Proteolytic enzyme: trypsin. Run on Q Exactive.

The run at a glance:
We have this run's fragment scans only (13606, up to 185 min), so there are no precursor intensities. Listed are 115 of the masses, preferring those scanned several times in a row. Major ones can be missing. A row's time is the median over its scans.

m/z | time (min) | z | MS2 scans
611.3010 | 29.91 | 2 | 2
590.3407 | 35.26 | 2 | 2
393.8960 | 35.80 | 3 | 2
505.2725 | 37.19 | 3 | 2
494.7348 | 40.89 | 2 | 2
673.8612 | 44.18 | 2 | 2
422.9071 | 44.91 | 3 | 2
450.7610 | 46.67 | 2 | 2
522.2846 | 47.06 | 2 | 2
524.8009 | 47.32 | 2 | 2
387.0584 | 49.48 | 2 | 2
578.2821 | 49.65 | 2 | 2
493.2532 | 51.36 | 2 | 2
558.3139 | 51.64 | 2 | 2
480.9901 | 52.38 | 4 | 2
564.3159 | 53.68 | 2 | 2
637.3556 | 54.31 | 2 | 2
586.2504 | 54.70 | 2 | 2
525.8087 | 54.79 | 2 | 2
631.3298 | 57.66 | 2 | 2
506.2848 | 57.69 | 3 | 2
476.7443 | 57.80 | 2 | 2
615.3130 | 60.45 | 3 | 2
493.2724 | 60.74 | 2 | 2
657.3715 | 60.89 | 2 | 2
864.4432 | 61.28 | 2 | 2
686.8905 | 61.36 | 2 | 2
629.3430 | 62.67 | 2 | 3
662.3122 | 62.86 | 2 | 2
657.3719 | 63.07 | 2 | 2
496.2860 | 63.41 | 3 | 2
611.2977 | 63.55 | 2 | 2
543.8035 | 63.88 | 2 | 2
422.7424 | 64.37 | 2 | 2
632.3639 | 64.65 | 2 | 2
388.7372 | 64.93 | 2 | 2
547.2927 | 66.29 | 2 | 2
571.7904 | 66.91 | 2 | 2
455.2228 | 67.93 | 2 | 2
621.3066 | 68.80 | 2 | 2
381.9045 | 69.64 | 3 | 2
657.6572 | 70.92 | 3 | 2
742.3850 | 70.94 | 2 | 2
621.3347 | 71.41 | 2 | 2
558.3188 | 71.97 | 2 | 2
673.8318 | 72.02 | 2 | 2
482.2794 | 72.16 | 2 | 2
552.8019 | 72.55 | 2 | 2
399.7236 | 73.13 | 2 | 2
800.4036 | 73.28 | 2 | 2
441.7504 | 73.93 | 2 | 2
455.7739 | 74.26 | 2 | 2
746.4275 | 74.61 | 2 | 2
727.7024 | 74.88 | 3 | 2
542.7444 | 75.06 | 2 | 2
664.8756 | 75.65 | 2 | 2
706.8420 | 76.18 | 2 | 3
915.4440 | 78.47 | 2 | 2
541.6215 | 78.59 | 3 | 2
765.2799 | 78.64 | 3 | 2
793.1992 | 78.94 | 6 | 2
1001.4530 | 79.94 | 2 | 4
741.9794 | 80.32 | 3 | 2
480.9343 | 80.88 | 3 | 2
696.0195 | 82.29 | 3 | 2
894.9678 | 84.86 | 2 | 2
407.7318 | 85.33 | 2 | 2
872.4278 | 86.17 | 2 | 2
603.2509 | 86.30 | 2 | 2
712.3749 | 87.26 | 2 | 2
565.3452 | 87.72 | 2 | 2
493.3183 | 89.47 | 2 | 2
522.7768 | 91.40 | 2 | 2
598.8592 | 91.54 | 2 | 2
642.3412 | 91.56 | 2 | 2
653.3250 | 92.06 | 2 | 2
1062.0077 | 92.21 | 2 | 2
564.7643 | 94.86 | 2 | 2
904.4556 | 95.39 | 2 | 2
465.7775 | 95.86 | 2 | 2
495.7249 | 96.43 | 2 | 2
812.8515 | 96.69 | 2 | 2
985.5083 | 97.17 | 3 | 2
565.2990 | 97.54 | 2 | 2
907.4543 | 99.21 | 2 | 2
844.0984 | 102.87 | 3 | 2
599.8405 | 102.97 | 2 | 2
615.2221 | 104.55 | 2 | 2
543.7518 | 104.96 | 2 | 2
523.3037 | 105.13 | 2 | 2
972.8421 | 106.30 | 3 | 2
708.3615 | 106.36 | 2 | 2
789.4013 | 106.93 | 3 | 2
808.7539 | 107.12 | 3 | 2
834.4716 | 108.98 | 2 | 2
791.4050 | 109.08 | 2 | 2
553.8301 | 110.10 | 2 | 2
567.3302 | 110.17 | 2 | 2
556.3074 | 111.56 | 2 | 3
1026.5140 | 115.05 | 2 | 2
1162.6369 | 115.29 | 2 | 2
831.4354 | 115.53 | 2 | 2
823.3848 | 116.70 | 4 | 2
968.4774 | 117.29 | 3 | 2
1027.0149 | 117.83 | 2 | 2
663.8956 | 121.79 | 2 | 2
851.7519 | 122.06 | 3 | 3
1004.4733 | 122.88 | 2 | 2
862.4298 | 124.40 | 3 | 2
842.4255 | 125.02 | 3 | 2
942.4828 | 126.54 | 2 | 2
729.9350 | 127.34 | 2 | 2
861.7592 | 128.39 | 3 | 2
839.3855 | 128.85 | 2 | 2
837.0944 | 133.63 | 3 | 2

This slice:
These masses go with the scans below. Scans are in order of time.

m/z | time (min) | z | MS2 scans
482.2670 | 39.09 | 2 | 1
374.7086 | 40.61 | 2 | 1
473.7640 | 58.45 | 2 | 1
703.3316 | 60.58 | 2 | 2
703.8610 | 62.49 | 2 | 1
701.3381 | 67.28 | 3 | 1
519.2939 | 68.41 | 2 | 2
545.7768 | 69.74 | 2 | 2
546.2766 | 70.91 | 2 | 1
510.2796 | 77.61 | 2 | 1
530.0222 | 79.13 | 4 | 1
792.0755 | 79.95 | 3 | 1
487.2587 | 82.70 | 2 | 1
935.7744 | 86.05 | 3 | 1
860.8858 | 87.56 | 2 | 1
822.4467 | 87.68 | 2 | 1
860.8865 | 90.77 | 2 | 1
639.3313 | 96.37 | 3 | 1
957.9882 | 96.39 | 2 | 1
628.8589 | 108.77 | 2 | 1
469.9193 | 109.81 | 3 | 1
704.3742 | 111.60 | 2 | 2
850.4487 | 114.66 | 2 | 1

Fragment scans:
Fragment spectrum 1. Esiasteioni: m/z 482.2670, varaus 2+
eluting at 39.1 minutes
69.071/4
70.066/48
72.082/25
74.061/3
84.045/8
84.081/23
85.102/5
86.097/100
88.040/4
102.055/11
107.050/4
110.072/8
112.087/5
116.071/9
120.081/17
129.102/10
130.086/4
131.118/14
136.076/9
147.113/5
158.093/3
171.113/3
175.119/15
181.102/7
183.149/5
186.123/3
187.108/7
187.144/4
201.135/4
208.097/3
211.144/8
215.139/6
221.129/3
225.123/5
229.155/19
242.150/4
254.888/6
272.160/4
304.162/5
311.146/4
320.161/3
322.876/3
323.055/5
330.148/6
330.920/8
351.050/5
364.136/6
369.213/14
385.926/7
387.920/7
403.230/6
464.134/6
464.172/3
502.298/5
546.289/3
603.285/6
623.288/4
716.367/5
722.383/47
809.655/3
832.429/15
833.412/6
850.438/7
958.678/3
Putative peptide: IQGYVVER
Confidence in the match: high
Peak annotations: imm(L/I) 86.097, y6 722.383, imm(V) 72.082, y7-H2O 832.429, y1 175.119, imm(E) 102.055, imm(Y) 136.076, imm(E-H2O) 84.045, y7 850.438, y7-NH3 833.412, y3 403.230, imm(R-NH3) 112.087, y4 502.298, y2 304.162, b2-NH3 225.123, b2 242.150, y1-NH3 158.093, int GYV 320.161

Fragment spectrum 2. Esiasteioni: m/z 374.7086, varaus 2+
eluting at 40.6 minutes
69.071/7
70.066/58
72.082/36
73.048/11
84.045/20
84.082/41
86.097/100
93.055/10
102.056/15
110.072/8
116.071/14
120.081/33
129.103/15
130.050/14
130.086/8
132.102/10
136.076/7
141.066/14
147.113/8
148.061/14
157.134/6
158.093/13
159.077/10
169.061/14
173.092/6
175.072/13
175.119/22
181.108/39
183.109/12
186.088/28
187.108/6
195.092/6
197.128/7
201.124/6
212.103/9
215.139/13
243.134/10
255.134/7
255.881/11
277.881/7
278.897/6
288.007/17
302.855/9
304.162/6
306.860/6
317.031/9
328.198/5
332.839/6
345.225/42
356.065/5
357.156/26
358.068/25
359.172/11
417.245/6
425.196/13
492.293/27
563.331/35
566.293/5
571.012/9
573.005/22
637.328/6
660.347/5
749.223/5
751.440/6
Putative peptide: ANAFGLR
Confidence in the match: fairly high
Peak annotations: imm(L/I) 86.097, y3 345.225, y5 563.331, imm(F) 120.081, b2 186.088, y4 492.293, y1 175.119, b2-NH3 169.061, a2 158.093, y6-NH3 660.347, y3-NH3 328.198

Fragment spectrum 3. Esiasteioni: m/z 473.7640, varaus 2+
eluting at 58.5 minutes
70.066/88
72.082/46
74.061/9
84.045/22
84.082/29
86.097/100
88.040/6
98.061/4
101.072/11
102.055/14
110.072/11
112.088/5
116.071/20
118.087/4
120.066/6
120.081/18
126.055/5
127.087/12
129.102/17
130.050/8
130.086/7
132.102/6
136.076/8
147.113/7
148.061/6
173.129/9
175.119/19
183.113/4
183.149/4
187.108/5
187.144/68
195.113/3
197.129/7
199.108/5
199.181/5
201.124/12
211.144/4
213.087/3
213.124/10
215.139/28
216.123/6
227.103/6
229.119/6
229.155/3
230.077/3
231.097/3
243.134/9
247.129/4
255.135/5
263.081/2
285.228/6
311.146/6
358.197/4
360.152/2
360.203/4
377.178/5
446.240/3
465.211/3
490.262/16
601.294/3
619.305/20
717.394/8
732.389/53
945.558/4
Putative peptide: TLLELSDR
Confidence in the match: high
Peak annotations: imm(L/I) 86.097, a2 187.144, y6 732.389, b2 215.139, imm(E-H2O) 84.045, y5 619.305, y1 175.119, y4 490.262, imm(E) 102.055, a1 74.061, b2-H2O 197.129, imm(D) 88.040, imm(R-NH3) 112.088, y3 377.178, y5-H2O 601.294, y3-NH3 360.152

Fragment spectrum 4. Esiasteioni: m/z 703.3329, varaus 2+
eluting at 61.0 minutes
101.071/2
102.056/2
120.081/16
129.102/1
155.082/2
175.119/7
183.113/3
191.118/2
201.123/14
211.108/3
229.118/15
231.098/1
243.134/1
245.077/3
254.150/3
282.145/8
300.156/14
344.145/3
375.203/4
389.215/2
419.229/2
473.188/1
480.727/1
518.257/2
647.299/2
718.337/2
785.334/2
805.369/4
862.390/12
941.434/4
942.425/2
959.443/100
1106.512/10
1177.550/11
Putative peptide: EVAFPGSAEEVDR
Confidence in the match: high
Peak annotations: y9 959.443, imm(F) 120.081, b2 229.118, a2 201.123, b3 300.156, y8 862.390, y11 1177.550, y10 1106.512, b3-H2O 282.145, y1 175.119, y9-H2O 941.434, y7 805.369, int EVD 344.145, b2-H2O 211.108, y9-NH3 942.425, y4 518.257, y6 718.337, a1 102.056, y5 647.299, y3 389.215, int PG 155.082, int EEVD 473.188

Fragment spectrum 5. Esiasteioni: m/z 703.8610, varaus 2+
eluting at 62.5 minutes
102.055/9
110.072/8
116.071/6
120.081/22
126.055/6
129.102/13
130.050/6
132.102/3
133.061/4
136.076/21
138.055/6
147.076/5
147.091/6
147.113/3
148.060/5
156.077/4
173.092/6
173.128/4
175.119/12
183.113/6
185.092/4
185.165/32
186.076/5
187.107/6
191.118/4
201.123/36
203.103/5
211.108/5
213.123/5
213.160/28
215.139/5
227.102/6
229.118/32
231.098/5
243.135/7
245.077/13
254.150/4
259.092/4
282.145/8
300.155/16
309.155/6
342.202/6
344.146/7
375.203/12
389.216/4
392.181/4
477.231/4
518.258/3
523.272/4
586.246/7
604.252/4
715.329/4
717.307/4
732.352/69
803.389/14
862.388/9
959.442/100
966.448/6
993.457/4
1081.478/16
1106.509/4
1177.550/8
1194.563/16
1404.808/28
Putative peptide: VLLDYAPGTTNDK
Confidence in the match: high
Peak annotations: y7 732.352, a2 185.165, b2 213.160, imm(Y) 136.076, y10 1081.478, y11 1194.563, y8 803.389, y1-H2O 129.102, int PGTTND 586.246, y9 966.448, int LLD 342.202, int LDY 392.181, y7-NH3 715.329, y4 477.231, y1 147.113

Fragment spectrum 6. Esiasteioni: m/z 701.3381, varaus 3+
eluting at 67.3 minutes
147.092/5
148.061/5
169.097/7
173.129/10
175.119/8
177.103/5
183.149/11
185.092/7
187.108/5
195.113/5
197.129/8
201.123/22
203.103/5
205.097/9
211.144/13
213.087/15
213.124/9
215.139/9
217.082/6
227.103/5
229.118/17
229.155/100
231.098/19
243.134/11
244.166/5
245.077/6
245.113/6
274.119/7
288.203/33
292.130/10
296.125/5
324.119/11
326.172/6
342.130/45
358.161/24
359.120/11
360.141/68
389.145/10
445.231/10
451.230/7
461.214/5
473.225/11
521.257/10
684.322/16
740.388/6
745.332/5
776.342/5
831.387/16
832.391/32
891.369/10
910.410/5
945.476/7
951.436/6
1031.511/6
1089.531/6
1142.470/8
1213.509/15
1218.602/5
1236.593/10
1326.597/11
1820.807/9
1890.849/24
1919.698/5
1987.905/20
Putative peptide: LPAGTTAYLANHDDEEDLR isolated at M+1
Confidence in the match: fairly high
Peak annotations: y2 288.203, y17 1890.849, int EDL 358.161, y18 1987.905, y10 1213.509, b2 211.144, y11 1326.597, a2 183.149, y7 891.369, y9 1142.470, y1 175.119, y16 2+ 910.410, y12 2+ 745.332, y6 776.342

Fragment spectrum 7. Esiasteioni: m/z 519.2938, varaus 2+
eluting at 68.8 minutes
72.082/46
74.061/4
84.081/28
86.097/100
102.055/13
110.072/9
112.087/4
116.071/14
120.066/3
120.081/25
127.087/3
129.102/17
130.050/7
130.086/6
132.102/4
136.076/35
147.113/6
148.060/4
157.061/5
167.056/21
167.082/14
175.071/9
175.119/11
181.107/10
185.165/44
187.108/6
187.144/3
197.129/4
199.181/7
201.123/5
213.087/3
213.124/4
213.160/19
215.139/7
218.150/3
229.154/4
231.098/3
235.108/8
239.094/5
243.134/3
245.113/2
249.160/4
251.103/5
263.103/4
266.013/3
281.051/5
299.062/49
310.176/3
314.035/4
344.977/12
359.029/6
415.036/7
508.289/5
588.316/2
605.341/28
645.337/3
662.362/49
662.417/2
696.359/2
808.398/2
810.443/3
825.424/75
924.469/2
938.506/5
Putative peptide: VLYGPSFVR
Confidence in the match: high
Peak annotations: imm(L/I) 86.097, y7 825.424, y6 662.362, imm(V) 72.082, a2 185.165, imm(Y) 136.076, y5 605.341, imm(F) 120.081, b2 213.160, y1 175.119, int SF 235.108, y8 938.506, y4 508.289, imm(R-NH3) 112.087, y6-NH3 645.337, y7-NH3 808.398, y5-NH3 588.316

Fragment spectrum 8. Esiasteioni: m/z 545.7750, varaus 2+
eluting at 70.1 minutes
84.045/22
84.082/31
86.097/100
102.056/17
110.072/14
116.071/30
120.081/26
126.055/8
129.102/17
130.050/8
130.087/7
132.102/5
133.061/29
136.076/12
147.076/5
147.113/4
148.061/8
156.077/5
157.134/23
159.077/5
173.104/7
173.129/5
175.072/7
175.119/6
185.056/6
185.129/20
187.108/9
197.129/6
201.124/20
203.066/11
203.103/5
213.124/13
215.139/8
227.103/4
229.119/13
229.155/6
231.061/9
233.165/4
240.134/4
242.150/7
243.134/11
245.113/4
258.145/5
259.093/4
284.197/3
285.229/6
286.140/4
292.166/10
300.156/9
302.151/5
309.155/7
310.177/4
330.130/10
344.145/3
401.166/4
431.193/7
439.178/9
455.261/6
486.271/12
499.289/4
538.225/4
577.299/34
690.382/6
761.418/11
Putative peptide: DDVALPGFEK
Confidence in the match: high
Peak annotations: imm(L/I) 86.097, y5 577.299, imm(K-NH3) 84.082, imm(F) 120.081, imm(E-H2O) 84.045, imm(E) 102.056, y1-H2O 129.102, a2 203.066, y7 761.418, b3 330.130, b2 231.061, int PGFE 431.193, y1-NH3 130.087, y6 690.382, y2-H2O 258.145, int PGF 302.151, b4 401.166, y1 147.113, int DVA 286.140, int VAL 284.197

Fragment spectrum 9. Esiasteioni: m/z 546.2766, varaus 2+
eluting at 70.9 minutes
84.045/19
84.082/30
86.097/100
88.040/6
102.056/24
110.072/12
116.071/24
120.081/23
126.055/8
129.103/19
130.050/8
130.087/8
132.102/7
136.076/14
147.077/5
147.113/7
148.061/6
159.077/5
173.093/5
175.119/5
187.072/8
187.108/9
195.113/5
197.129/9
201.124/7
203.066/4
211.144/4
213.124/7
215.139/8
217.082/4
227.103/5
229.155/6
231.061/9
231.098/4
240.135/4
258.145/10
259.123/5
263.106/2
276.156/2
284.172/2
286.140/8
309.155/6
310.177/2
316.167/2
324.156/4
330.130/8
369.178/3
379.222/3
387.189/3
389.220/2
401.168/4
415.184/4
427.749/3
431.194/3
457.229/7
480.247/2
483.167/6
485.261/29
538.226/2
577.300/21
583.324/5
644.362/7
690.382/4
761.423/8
Putative peptide: DDVALPGFEK isolated at M+1
Confidence in the match: high
Peak annotations: imm(L/I) 86.097, imm(K-NH3) 84.082, imm(E) 102.056, imm(F) 120.081, y5 577.300, imm(E-H2O) 84.045, y1-H2O 129.103, y2-H2O 258.145, b2 231.061, y1-NH3 130.087, int DVA 286.140, b3 330.130, y7 761.423, y1 147.113, a1 88.040, b4 401.168, a2 203.066, y6 690.382, int PGFE 431.194, y4 480.247, y2 276.156

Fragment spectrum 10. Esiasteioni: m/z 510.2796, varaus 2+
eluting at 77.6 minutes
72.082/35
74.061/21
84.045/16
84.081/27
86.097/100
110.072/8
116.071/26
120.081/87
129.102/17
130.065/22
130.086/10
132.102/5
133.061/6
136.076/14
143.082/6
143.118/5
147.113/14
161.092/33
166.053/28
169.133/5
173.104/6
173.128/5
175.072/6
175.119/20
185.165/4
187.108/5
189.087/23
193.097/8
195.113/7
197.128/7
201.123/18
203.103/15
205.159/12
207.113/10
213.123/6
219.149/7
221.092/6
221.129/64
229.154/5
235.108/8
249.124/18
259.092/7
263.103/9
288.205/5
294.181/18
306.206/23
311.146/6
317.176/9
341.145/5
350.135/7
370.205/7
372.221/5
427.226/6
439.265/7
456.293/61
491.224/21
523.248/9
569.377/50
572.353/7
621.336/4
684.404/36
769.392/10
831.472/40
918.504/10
Putative peptide: TSFDLPALR
Confidence in the match: high
Peak annotations: imm(L/I) 86.097, imm(F) 120.081, y4 456.293, y5 569.377, y7 831.472, y6 684.404, a2 161.092, b2 189.087, a1 74.061, y1 175.119, y8 918.504, int SF-CO 207.113, int FD 263.103, int SF 235.108, int SFD 350.135, y4-NH3 439.265, y2 288.205

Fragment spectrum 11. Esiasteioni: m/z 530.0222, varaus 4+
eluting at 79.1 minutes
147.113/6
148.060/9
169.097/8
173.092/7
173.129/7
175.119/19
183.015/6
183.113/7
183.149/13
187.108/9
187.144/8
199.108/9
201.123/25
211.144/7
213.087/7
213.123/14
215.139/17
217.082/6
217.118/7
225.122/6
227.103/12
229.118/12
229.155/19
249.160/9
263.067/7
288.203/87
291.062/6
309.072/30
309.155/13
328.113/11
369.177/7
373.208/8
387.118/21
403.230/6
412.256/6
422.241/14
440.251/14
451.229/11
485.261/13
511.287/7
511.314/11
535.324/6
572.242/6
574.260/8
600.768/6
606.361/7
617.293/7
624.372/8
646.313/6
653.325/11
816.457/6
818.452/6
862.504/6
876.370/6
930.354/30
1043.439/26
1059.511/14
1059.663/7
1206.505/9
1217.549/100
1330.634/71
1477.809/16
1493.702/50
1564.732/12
Putative peptide: LPAGTIAYLANRDDNEDLR
Confidence in the match: high
Peak annotations: y10 1217.549, y2 288.203, y11 1330.634, y12 1493.702, int DL-CO 201.123, y1 175.119, int TI 215.139, b5 440.251, b5-H2O 422.241, a2 183.149, y13 1564.732, int DL 229.118, int TI-CO 187.144, b7 624.372, int PA 169.097, b2 211.144, int PAGTIA 511.287, b7-H2O 606.361, a5 412.256, y5 646.313, y10-NH3 2+ 600.768, y7 876.370, b6-H2O 535.324, y3 403.230

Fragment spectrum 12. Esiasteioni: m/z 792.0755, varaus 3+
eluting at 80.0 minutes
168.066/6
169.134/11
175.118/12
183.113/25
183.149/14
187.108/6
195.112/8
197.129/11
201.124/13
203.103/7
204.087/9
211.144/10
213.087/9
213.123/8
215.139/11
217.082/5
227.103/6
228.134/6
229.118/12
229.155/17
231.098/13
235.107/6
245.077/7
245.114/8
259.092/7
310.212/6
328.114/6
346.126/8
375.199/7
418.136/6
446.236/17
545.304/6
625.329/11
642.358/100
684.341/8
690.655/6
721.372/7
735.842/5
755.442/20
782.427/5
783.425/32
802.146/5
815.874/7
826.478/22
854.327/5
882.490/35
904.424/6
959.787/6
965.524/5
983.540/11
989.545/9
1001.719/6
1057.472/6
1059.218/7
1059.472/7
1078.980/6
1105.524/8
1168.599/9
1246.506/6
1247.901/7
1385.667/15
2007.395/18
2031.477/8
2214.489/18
Putative peptide: DTEKPIVVTEDSAYAIPVANNK
Confidence in the match: high
Peak annotations: y6 642.358, b8 882.490, b7 783.425, int VT-H2O 183.113, y8 826.478, y7 755.442, y4 446.236, b13 1385.667, int PI-CO 183.149, int TE 231.098, int VT 201.124, int PV-CO 169.134, int PV 197.129, b9 983.540, y6-NH3 625.329, int PI 211.144, int TE-H2O 213.087, y9 989.545, b13-H2O 2+ 684.341, b3 346.126, int TE-CO 203.103, int ED 245.077, y3 375.199, b3-H2O 328.114, int AY 235.107, int PIV 310.212, y5 545.304, b2 217.082, b9-H2O 965.524

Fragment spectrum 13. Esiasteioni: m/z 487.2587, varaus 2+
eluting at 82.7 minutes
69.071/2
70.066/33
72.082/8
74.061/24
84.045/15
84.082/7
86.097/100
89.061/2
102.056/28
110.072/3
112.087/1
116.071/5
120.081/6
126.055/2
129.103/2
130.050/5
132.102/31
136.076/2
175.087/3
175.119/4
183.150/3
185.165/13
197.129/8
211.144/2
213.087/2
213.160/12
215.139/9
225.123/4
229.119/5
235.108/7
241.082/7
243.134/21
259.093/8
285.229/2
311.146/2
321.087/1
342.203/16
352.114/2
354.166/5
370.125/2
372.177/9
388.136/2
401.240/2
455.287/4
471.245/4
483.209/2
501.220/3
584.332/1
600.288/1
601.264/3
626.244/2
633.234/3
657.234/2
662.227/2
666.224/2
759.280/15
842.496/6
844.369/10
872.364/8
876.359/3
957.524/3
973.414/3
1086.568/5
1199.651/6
Putative peptide: EEIVLELE
Confidence in the match: very low
Alternative assignments: EELVLELE (very low)
Leucine and isoleucine cannot be told apart here.
Peak annotations, taking the likeliest candidate: imm(L/I) 86.097, a1 102.056, y2-H2O 243.134, int EIV 342.203, imm(E-H2O) 84.045, b3 372.177, b2 259.093, imm(V) 72.082, b2-H2O 241.082, y1-H2O 130.050, b3-H2O 354.166, b4 471.245, int EIVL 455.287, b5 584.332

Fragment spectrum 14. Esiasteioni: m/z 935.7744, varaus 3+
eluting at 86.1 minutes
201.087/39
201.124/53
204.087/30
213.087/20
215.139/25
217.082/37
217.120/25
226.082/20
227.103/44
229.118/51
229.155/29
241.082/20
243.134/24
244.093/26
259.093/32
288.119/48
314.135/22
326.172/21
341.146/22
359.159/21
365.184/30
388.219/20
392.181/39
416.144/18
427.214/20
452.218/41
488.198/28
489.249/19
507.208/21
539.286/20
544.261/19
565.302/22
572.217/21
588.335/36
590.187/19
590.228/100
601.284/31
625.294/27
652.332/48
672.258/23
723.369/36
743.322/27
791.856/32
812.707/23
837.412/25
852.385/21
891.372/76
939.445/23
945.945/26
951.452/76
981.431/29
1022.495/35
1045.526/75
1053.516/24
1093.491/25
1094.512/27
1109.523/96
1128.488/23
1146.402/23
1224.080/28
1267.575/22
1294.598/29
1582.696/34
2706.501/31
Putative peptide: SAEAELAELHDTANELSANNASLSM(+15.99)AK isolated at M+2
Confidence in the match: low
Alternative assignments: SAEAELAELHDTAN(+0.98)ELSANNASLSM(+15.99)AK isolated at M+1 (low)
The 1 Da shift has two readings: isotope or deamidation.
Peak annotations, taking the likeliest candidate: y11 1109.523, y9 951.452, y11-CH4SO 1045.526, y2-NH3 201.124, b3 288.119, y6 652.332, y4 452.218, y6-CH4SO 588.335, y7 723.369, y10 1022.495, b6 601.284, y3 365.184, b5 488.198, b12-H2O 2+ 625.294, y8 837.412, y21-NH3 2+ 1093.491, b12 1267.575, b4-H2O 341.146, y5 565.302, b4 359.159, y4-CH4SO 388.219

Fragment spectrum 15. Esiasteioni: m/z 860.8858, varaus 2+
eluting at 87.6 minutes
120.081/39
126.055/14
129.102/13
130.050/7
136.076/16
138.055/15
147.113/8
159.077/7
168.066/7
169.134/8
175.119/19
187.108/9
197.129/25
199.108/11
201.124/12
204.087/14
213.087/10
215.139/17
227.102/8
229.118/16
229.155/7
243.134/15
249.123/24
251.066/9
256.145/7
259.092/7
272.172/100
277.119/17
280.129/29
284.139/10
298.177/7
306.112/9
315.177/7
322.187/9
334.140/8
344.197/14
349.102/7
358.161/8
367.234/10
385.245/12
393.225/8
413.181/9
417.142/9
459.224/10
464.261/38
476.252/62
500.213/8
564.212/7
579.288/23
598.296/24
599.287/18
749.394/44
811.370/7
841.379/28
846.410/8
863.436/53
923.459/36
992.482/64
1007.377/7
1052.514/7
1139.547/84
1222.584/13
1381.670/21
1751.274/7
Putative peptide: FEGTM(+15.99)FENGIDAAFR
Confidence in the match: high
Peak annotations: y10 1139.547, y9 992.482, y8 863.436, y7 749.394, imm(F) 120.081, y4 464.261, a2 249.123, y5 579.288, y1 175.119, b2 277.119, y11-CH4SO 1222.584, int GTM(+15.99) 306.112, y2 322.187, y8-NH3 846.410, y3 393.225, b3 334.140, b5-H2O 564.212

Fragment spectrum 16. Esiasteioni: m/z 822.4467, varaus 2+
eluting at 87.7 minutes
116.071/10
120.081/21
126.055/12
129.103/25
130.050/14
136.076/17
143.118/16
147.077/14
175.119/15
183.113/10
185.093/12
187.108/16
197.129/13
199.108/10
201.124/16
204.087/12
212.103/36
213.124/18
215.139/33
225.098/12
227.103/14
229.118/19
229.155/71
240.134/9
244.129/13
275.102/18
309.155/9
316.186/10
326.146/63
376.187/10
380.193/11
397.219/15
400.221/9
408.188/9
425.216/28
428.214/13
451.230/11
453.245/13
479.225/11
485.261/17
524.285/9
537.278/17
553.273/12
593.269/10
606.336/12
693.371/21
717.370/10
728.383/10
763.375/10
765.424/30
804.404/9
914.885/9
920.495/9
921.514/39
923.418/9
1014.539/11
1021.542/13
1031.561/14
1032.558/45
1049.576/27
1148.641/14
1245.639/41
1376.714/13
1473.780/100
Putative peptide: GLPNNVQGVAGLAHSPI
Confidence in the match: high
Peak annotations: y15 1473.780, y2 229.155, int PNN 326.146, y10 921.514, y8 765.424, int PNNV 425.216, y11 1049.576, a2 143.118, y12 1148.641, y11-H2O 1031.561, y4 453.245, int PNNVQ 553.273, b5-NH3 479.225, y15-H2O 2+ 728.383, y3 316.186, b8-NH3 763.375, y5 524.285

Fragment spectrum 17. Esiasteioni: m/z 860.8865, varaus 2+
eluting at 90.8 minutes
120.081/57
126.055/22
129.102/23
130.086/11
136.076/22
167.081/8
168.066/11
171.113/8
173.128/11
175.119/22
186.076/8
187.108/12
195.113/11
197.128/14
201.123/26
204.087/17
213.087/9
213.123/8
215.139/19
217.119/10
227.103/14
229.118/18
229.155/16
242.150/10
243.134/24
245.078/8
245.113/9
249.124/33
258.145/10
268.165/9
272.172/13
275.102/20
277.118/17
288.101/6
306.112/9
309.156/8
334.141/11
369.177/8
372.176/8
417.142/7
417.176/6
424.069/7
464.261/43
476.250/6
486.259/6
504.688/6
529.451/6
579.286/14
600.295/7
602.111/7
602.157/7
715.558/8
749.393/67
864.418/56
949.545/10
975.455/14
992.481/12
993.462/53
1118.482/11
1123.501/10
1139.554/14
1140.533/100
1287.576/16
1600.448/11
The same precursor as scan 15, but 3 min later. Shared peaks include that scan's b2, b3, y1, y4, y5, y7, y9 and y10.
Putative peptide: FEGTM(+15.99)FENGIDAAFR
Confidence in the match: high
Peak annotations: y7 749.393, imm(F) 120.081, y4 464.261, a2 249.124, y1 175.119, b2 277.118, y10 1139.554, y9-NH3 975.455, y5 579.286, y9 992.481, b3 334.141, int GTM(+15.99) 306.112, int GTM(+15.99)-H2O 288.101, b4-H2O 417.176

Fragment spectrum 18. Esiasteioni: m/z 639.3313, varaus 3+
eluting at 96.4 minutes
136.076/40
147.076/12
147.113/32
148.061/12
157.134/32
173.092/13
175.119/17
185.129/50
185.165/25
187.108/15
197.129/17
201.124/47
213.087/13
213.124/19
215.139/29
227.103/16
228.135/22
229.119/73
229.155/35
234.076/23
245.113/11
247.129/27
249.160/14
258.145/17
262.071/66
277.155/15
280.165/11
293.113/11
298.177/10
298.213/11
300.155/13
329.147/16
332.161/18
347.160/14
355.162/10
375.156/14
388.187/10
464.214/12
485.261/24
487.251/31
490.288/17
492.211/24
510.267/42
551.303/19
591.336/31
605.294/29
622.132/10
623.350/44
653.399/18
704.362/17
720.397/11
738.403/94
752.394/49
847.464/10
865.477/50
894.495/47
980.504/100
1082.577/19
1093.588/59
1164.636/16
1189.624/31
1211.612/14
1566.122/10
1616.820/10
Putative peptide: VGADYVVESTGVFTTIEK isolated at M+1
Confidence in the match: high
Peak annotations: y6 738.403, y8 894.495, imm(Y) 136.076, y1 147.113, y5 591.336, b6 605.294, b3 228.135, y10 1082.577, y2-H2O 258.145, y4 490.288, b7 704.362, y11 1211.612, y6-H2O 720.397

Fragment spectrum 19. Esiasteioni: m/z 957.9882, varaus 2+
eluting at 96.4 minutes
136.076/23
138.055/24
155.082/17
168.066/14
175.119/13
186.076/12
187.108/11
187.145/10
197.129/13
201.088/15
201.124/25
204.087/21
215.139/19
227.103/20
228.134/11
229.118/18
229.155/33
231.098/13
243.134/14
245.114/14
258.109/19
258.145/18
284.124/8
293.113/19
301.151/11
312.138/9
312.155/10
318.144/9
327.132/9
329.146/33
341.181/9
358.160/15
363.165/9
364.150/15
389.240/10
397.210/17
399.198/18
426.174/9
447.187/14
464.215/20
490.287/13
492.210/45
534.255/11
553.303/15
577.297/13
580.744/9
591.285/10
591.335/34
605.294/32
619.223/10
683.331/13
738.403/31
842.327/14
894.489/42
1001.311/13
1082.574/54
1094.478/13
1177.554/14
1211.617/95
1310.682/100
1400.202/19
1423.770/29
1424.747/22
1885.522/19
Putative peptide: VGADYVVESTGVFTTIEK
Confidence in the match: high
Peak annotations: y12 1310.682, y11 1211.617, y10 1082.574, y8 894.489, y5 591.335, b6 605.294, y6 738.403, imm(Y) 136.076, y2-H2O 258.145, a6 577.297, y4 490.287, b3 228.134, y3 389.240

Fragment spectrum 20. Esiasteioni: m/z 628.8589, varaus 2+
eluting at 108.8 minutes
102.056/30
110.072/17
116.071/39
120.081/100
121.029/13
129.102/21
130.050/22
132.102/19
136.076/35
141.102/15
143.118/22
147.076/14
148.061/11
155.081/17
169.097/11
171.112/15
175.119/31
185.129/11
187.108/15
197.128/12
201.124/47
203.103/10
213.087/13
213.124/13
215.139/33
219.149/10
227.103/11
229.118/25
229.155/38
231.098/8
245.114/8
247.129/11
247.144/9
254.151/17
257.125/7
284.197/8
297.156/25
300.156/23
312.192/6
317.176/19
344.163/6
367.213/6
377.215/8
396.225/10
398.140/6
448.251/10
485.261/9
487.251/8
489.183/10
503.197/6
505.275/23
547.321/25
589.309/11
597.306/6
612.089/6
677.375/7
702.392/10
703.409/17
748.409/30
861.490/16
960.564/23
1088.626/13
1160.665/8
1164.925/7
Putative peptide: PAQVLANAFGLR
Confidence in the match: high
Peak annotations: imm(F) 120.081, y1 175.119, y7 748.409, b3 297.156, y9 960.564, y8 861.490, a2 141.102, y10 1088.626, b2 169.097, b4 396.225, int VLA 284.197, y6 677.375, int ANA 257.125

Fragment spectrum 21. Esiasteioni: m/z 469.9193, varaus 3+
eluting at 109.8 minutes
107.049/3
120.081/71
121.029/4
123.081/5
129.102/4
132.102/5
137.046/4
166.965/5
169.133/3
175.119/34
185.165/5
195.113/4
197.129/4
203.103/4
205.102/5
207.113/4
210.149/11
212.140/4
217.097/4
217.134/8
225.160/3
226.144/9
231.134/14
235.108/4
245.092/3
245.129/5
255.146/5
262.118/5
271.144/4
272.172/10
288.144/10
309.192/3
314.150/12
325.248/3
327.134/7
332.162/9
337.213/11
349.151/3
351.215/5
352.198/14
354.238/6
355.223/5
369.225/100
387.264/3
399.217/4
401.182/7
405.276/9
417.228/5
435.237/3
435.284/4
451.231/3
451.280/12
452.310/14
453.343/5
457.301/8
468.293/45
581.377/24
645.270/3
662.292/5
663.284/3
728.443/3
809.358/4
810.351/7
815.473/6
Putative peptide: FNSPFSFLVPPR
Confidence in the match: high
Peak annotations: y3 369.225, imm(F) 120.081, y4 468.293, y1 175.119, y5 581.377, y3-NH3 352.198, int SPF-H2O 314.150, y2 272.172, int SPF 332.162, int PF-CO 217.134, b7-NH3 810.351, y7 815.473, b6-H2O 662.292, y3-H2O 351.215, b2 262.118, y2-NH3 255.146, int PF 245.129, int FS-CO 207.113, int FS-H2O 217.097, int VP 197.129, int PP 195.113, int FS 235.108, b7-H2O 809.358, b3 349.151, y6 728.443, int VP-CO 169.133, b2-NH3 245.092

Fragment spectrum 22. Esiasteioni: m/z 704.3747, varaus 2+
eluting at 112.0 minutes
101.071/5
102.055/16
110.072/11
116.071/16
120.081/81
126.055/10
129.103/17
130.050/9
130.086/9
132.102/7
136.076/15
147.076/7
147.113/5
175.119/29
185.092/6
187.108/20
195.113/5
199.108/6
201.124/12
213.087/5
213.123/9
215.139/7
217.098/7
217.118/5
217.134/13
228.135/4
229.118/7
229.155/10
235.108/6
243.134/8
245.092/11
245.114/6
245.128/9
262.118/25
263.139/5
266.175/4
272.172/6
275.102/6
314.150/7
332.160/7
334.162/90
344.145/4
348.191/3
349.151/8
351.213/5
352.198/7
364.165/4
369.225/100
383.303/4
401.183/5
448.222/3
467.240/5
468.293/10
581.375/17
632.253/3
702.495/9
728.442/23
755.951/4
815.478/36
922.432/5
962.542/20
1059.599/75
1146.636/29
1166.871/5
The same neutral mass as scan 21, in a different charge state, but 2 min later. Shared peaks include scan 21's b3, y1, y2, y3, y4, y5, y6 and y7.
Putative peptide: FNSPFSFLVPPR
Confidence in the match: high
Peak annotations: y3 369.225, imm(F) 120.081, y9 1059.599, y7 815.478, y1 175.119, y10 1146.636, b2 262.118, y6 728.442, y8 962.542, y5 581.375, int PF-CO 217.134, b2-NH3 245.092, y4 468.293, int PF 245.128, b3 349.151, y3-NH3 352.198, int FS-H2O 217.098, int SPF 332.160, int SPF-H2O 314.150, y2 272.172, int SP 185.092, int FS 235.108, int PP 195.113, y3-H2O 351.213, int SFL 348.191

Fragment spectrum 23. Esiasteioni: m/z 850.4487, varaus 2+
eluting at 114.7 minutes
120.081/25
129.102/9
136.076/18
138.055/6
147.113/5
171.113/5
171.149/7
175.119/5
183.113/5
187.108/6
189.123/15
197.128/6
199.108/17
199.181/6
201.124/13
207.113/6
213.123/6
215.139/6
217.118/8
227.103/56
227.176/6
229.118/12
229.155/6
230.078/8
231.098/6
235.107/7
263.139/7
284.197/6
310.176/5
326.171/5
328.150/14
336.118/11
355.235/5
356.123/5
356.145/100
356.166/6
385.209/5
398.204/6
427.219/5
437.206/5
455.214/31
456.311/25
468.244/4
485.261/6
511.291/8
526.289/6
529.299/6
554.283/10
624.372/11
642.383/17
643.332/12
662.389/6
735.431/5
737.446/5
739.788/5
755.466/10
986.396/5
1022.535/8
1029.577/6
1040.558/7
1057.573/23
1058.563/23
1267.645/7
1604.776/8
Putative peptide: LLGASSLINGMPEEVVA
Confidence in the match: high
Peak annotations: b11 1057.573, b7 642.383, y2 189.123, y6 643.332, b7-H2O 624.372, b8 755.466, b6-H2O 511.291, b2 227.176, a2 199.181, b6 529.299, b3 284.197, a11 1029.577, b4 355.235, y2-H2O 171.113

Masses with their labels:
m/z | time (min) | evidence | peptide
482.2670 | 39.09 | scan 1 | IQGYVVER
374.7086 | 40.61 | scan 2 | ANAFGLR
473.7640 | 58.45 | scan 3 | TLLELSDR
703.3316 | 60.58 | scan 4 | EVAFPGSAEEVDR
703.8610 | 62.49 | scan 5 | VLLDYAPGTTNDK
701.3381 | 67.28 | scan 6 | LPAGTTAYLANHDDEEDLR isolated at M+1
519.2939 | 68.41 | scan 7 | VLYGPSFVR
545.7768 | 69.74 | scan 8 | DDVALPGFEK
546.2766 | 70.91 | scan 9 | DDVALPGFEK isolated at M+1
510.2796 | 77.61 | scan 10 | TSFDLPALR
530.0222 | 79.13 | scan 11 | LPAGTIAYLANRDDNEDLR
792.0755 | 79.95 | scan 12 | DTEKPIVVTEDSAYAIPVANNK
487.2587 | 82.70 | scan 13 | EEIVLELE (only a guess)
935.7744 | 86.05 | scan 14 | SAEAELAELHDTANELSANNASLSM(+15.99)AK isolated at M+2 (uncertain)
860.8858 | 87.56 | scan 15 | FEGTM(+15.99)FENGIDAAFR
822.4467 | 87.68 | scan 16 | GLPNNVQGVAGLAHSPI
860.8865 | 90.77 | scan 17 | FEGTM(+15.99)FENGIDAAFR
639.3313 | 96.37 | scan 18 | VGADYVVESTGVFTTIEK isolated at M+1
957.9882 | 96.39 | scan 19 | VGADYVVESTGVFTTIEK
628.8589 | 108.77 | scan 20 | PAQVLANAFGLR
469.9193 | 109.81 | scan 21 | FNSPFSFLVPPR
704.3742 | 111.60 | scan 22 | FNSPFSFLVPPR
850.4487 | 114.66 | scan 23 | LLGASSLINGMPEEVVA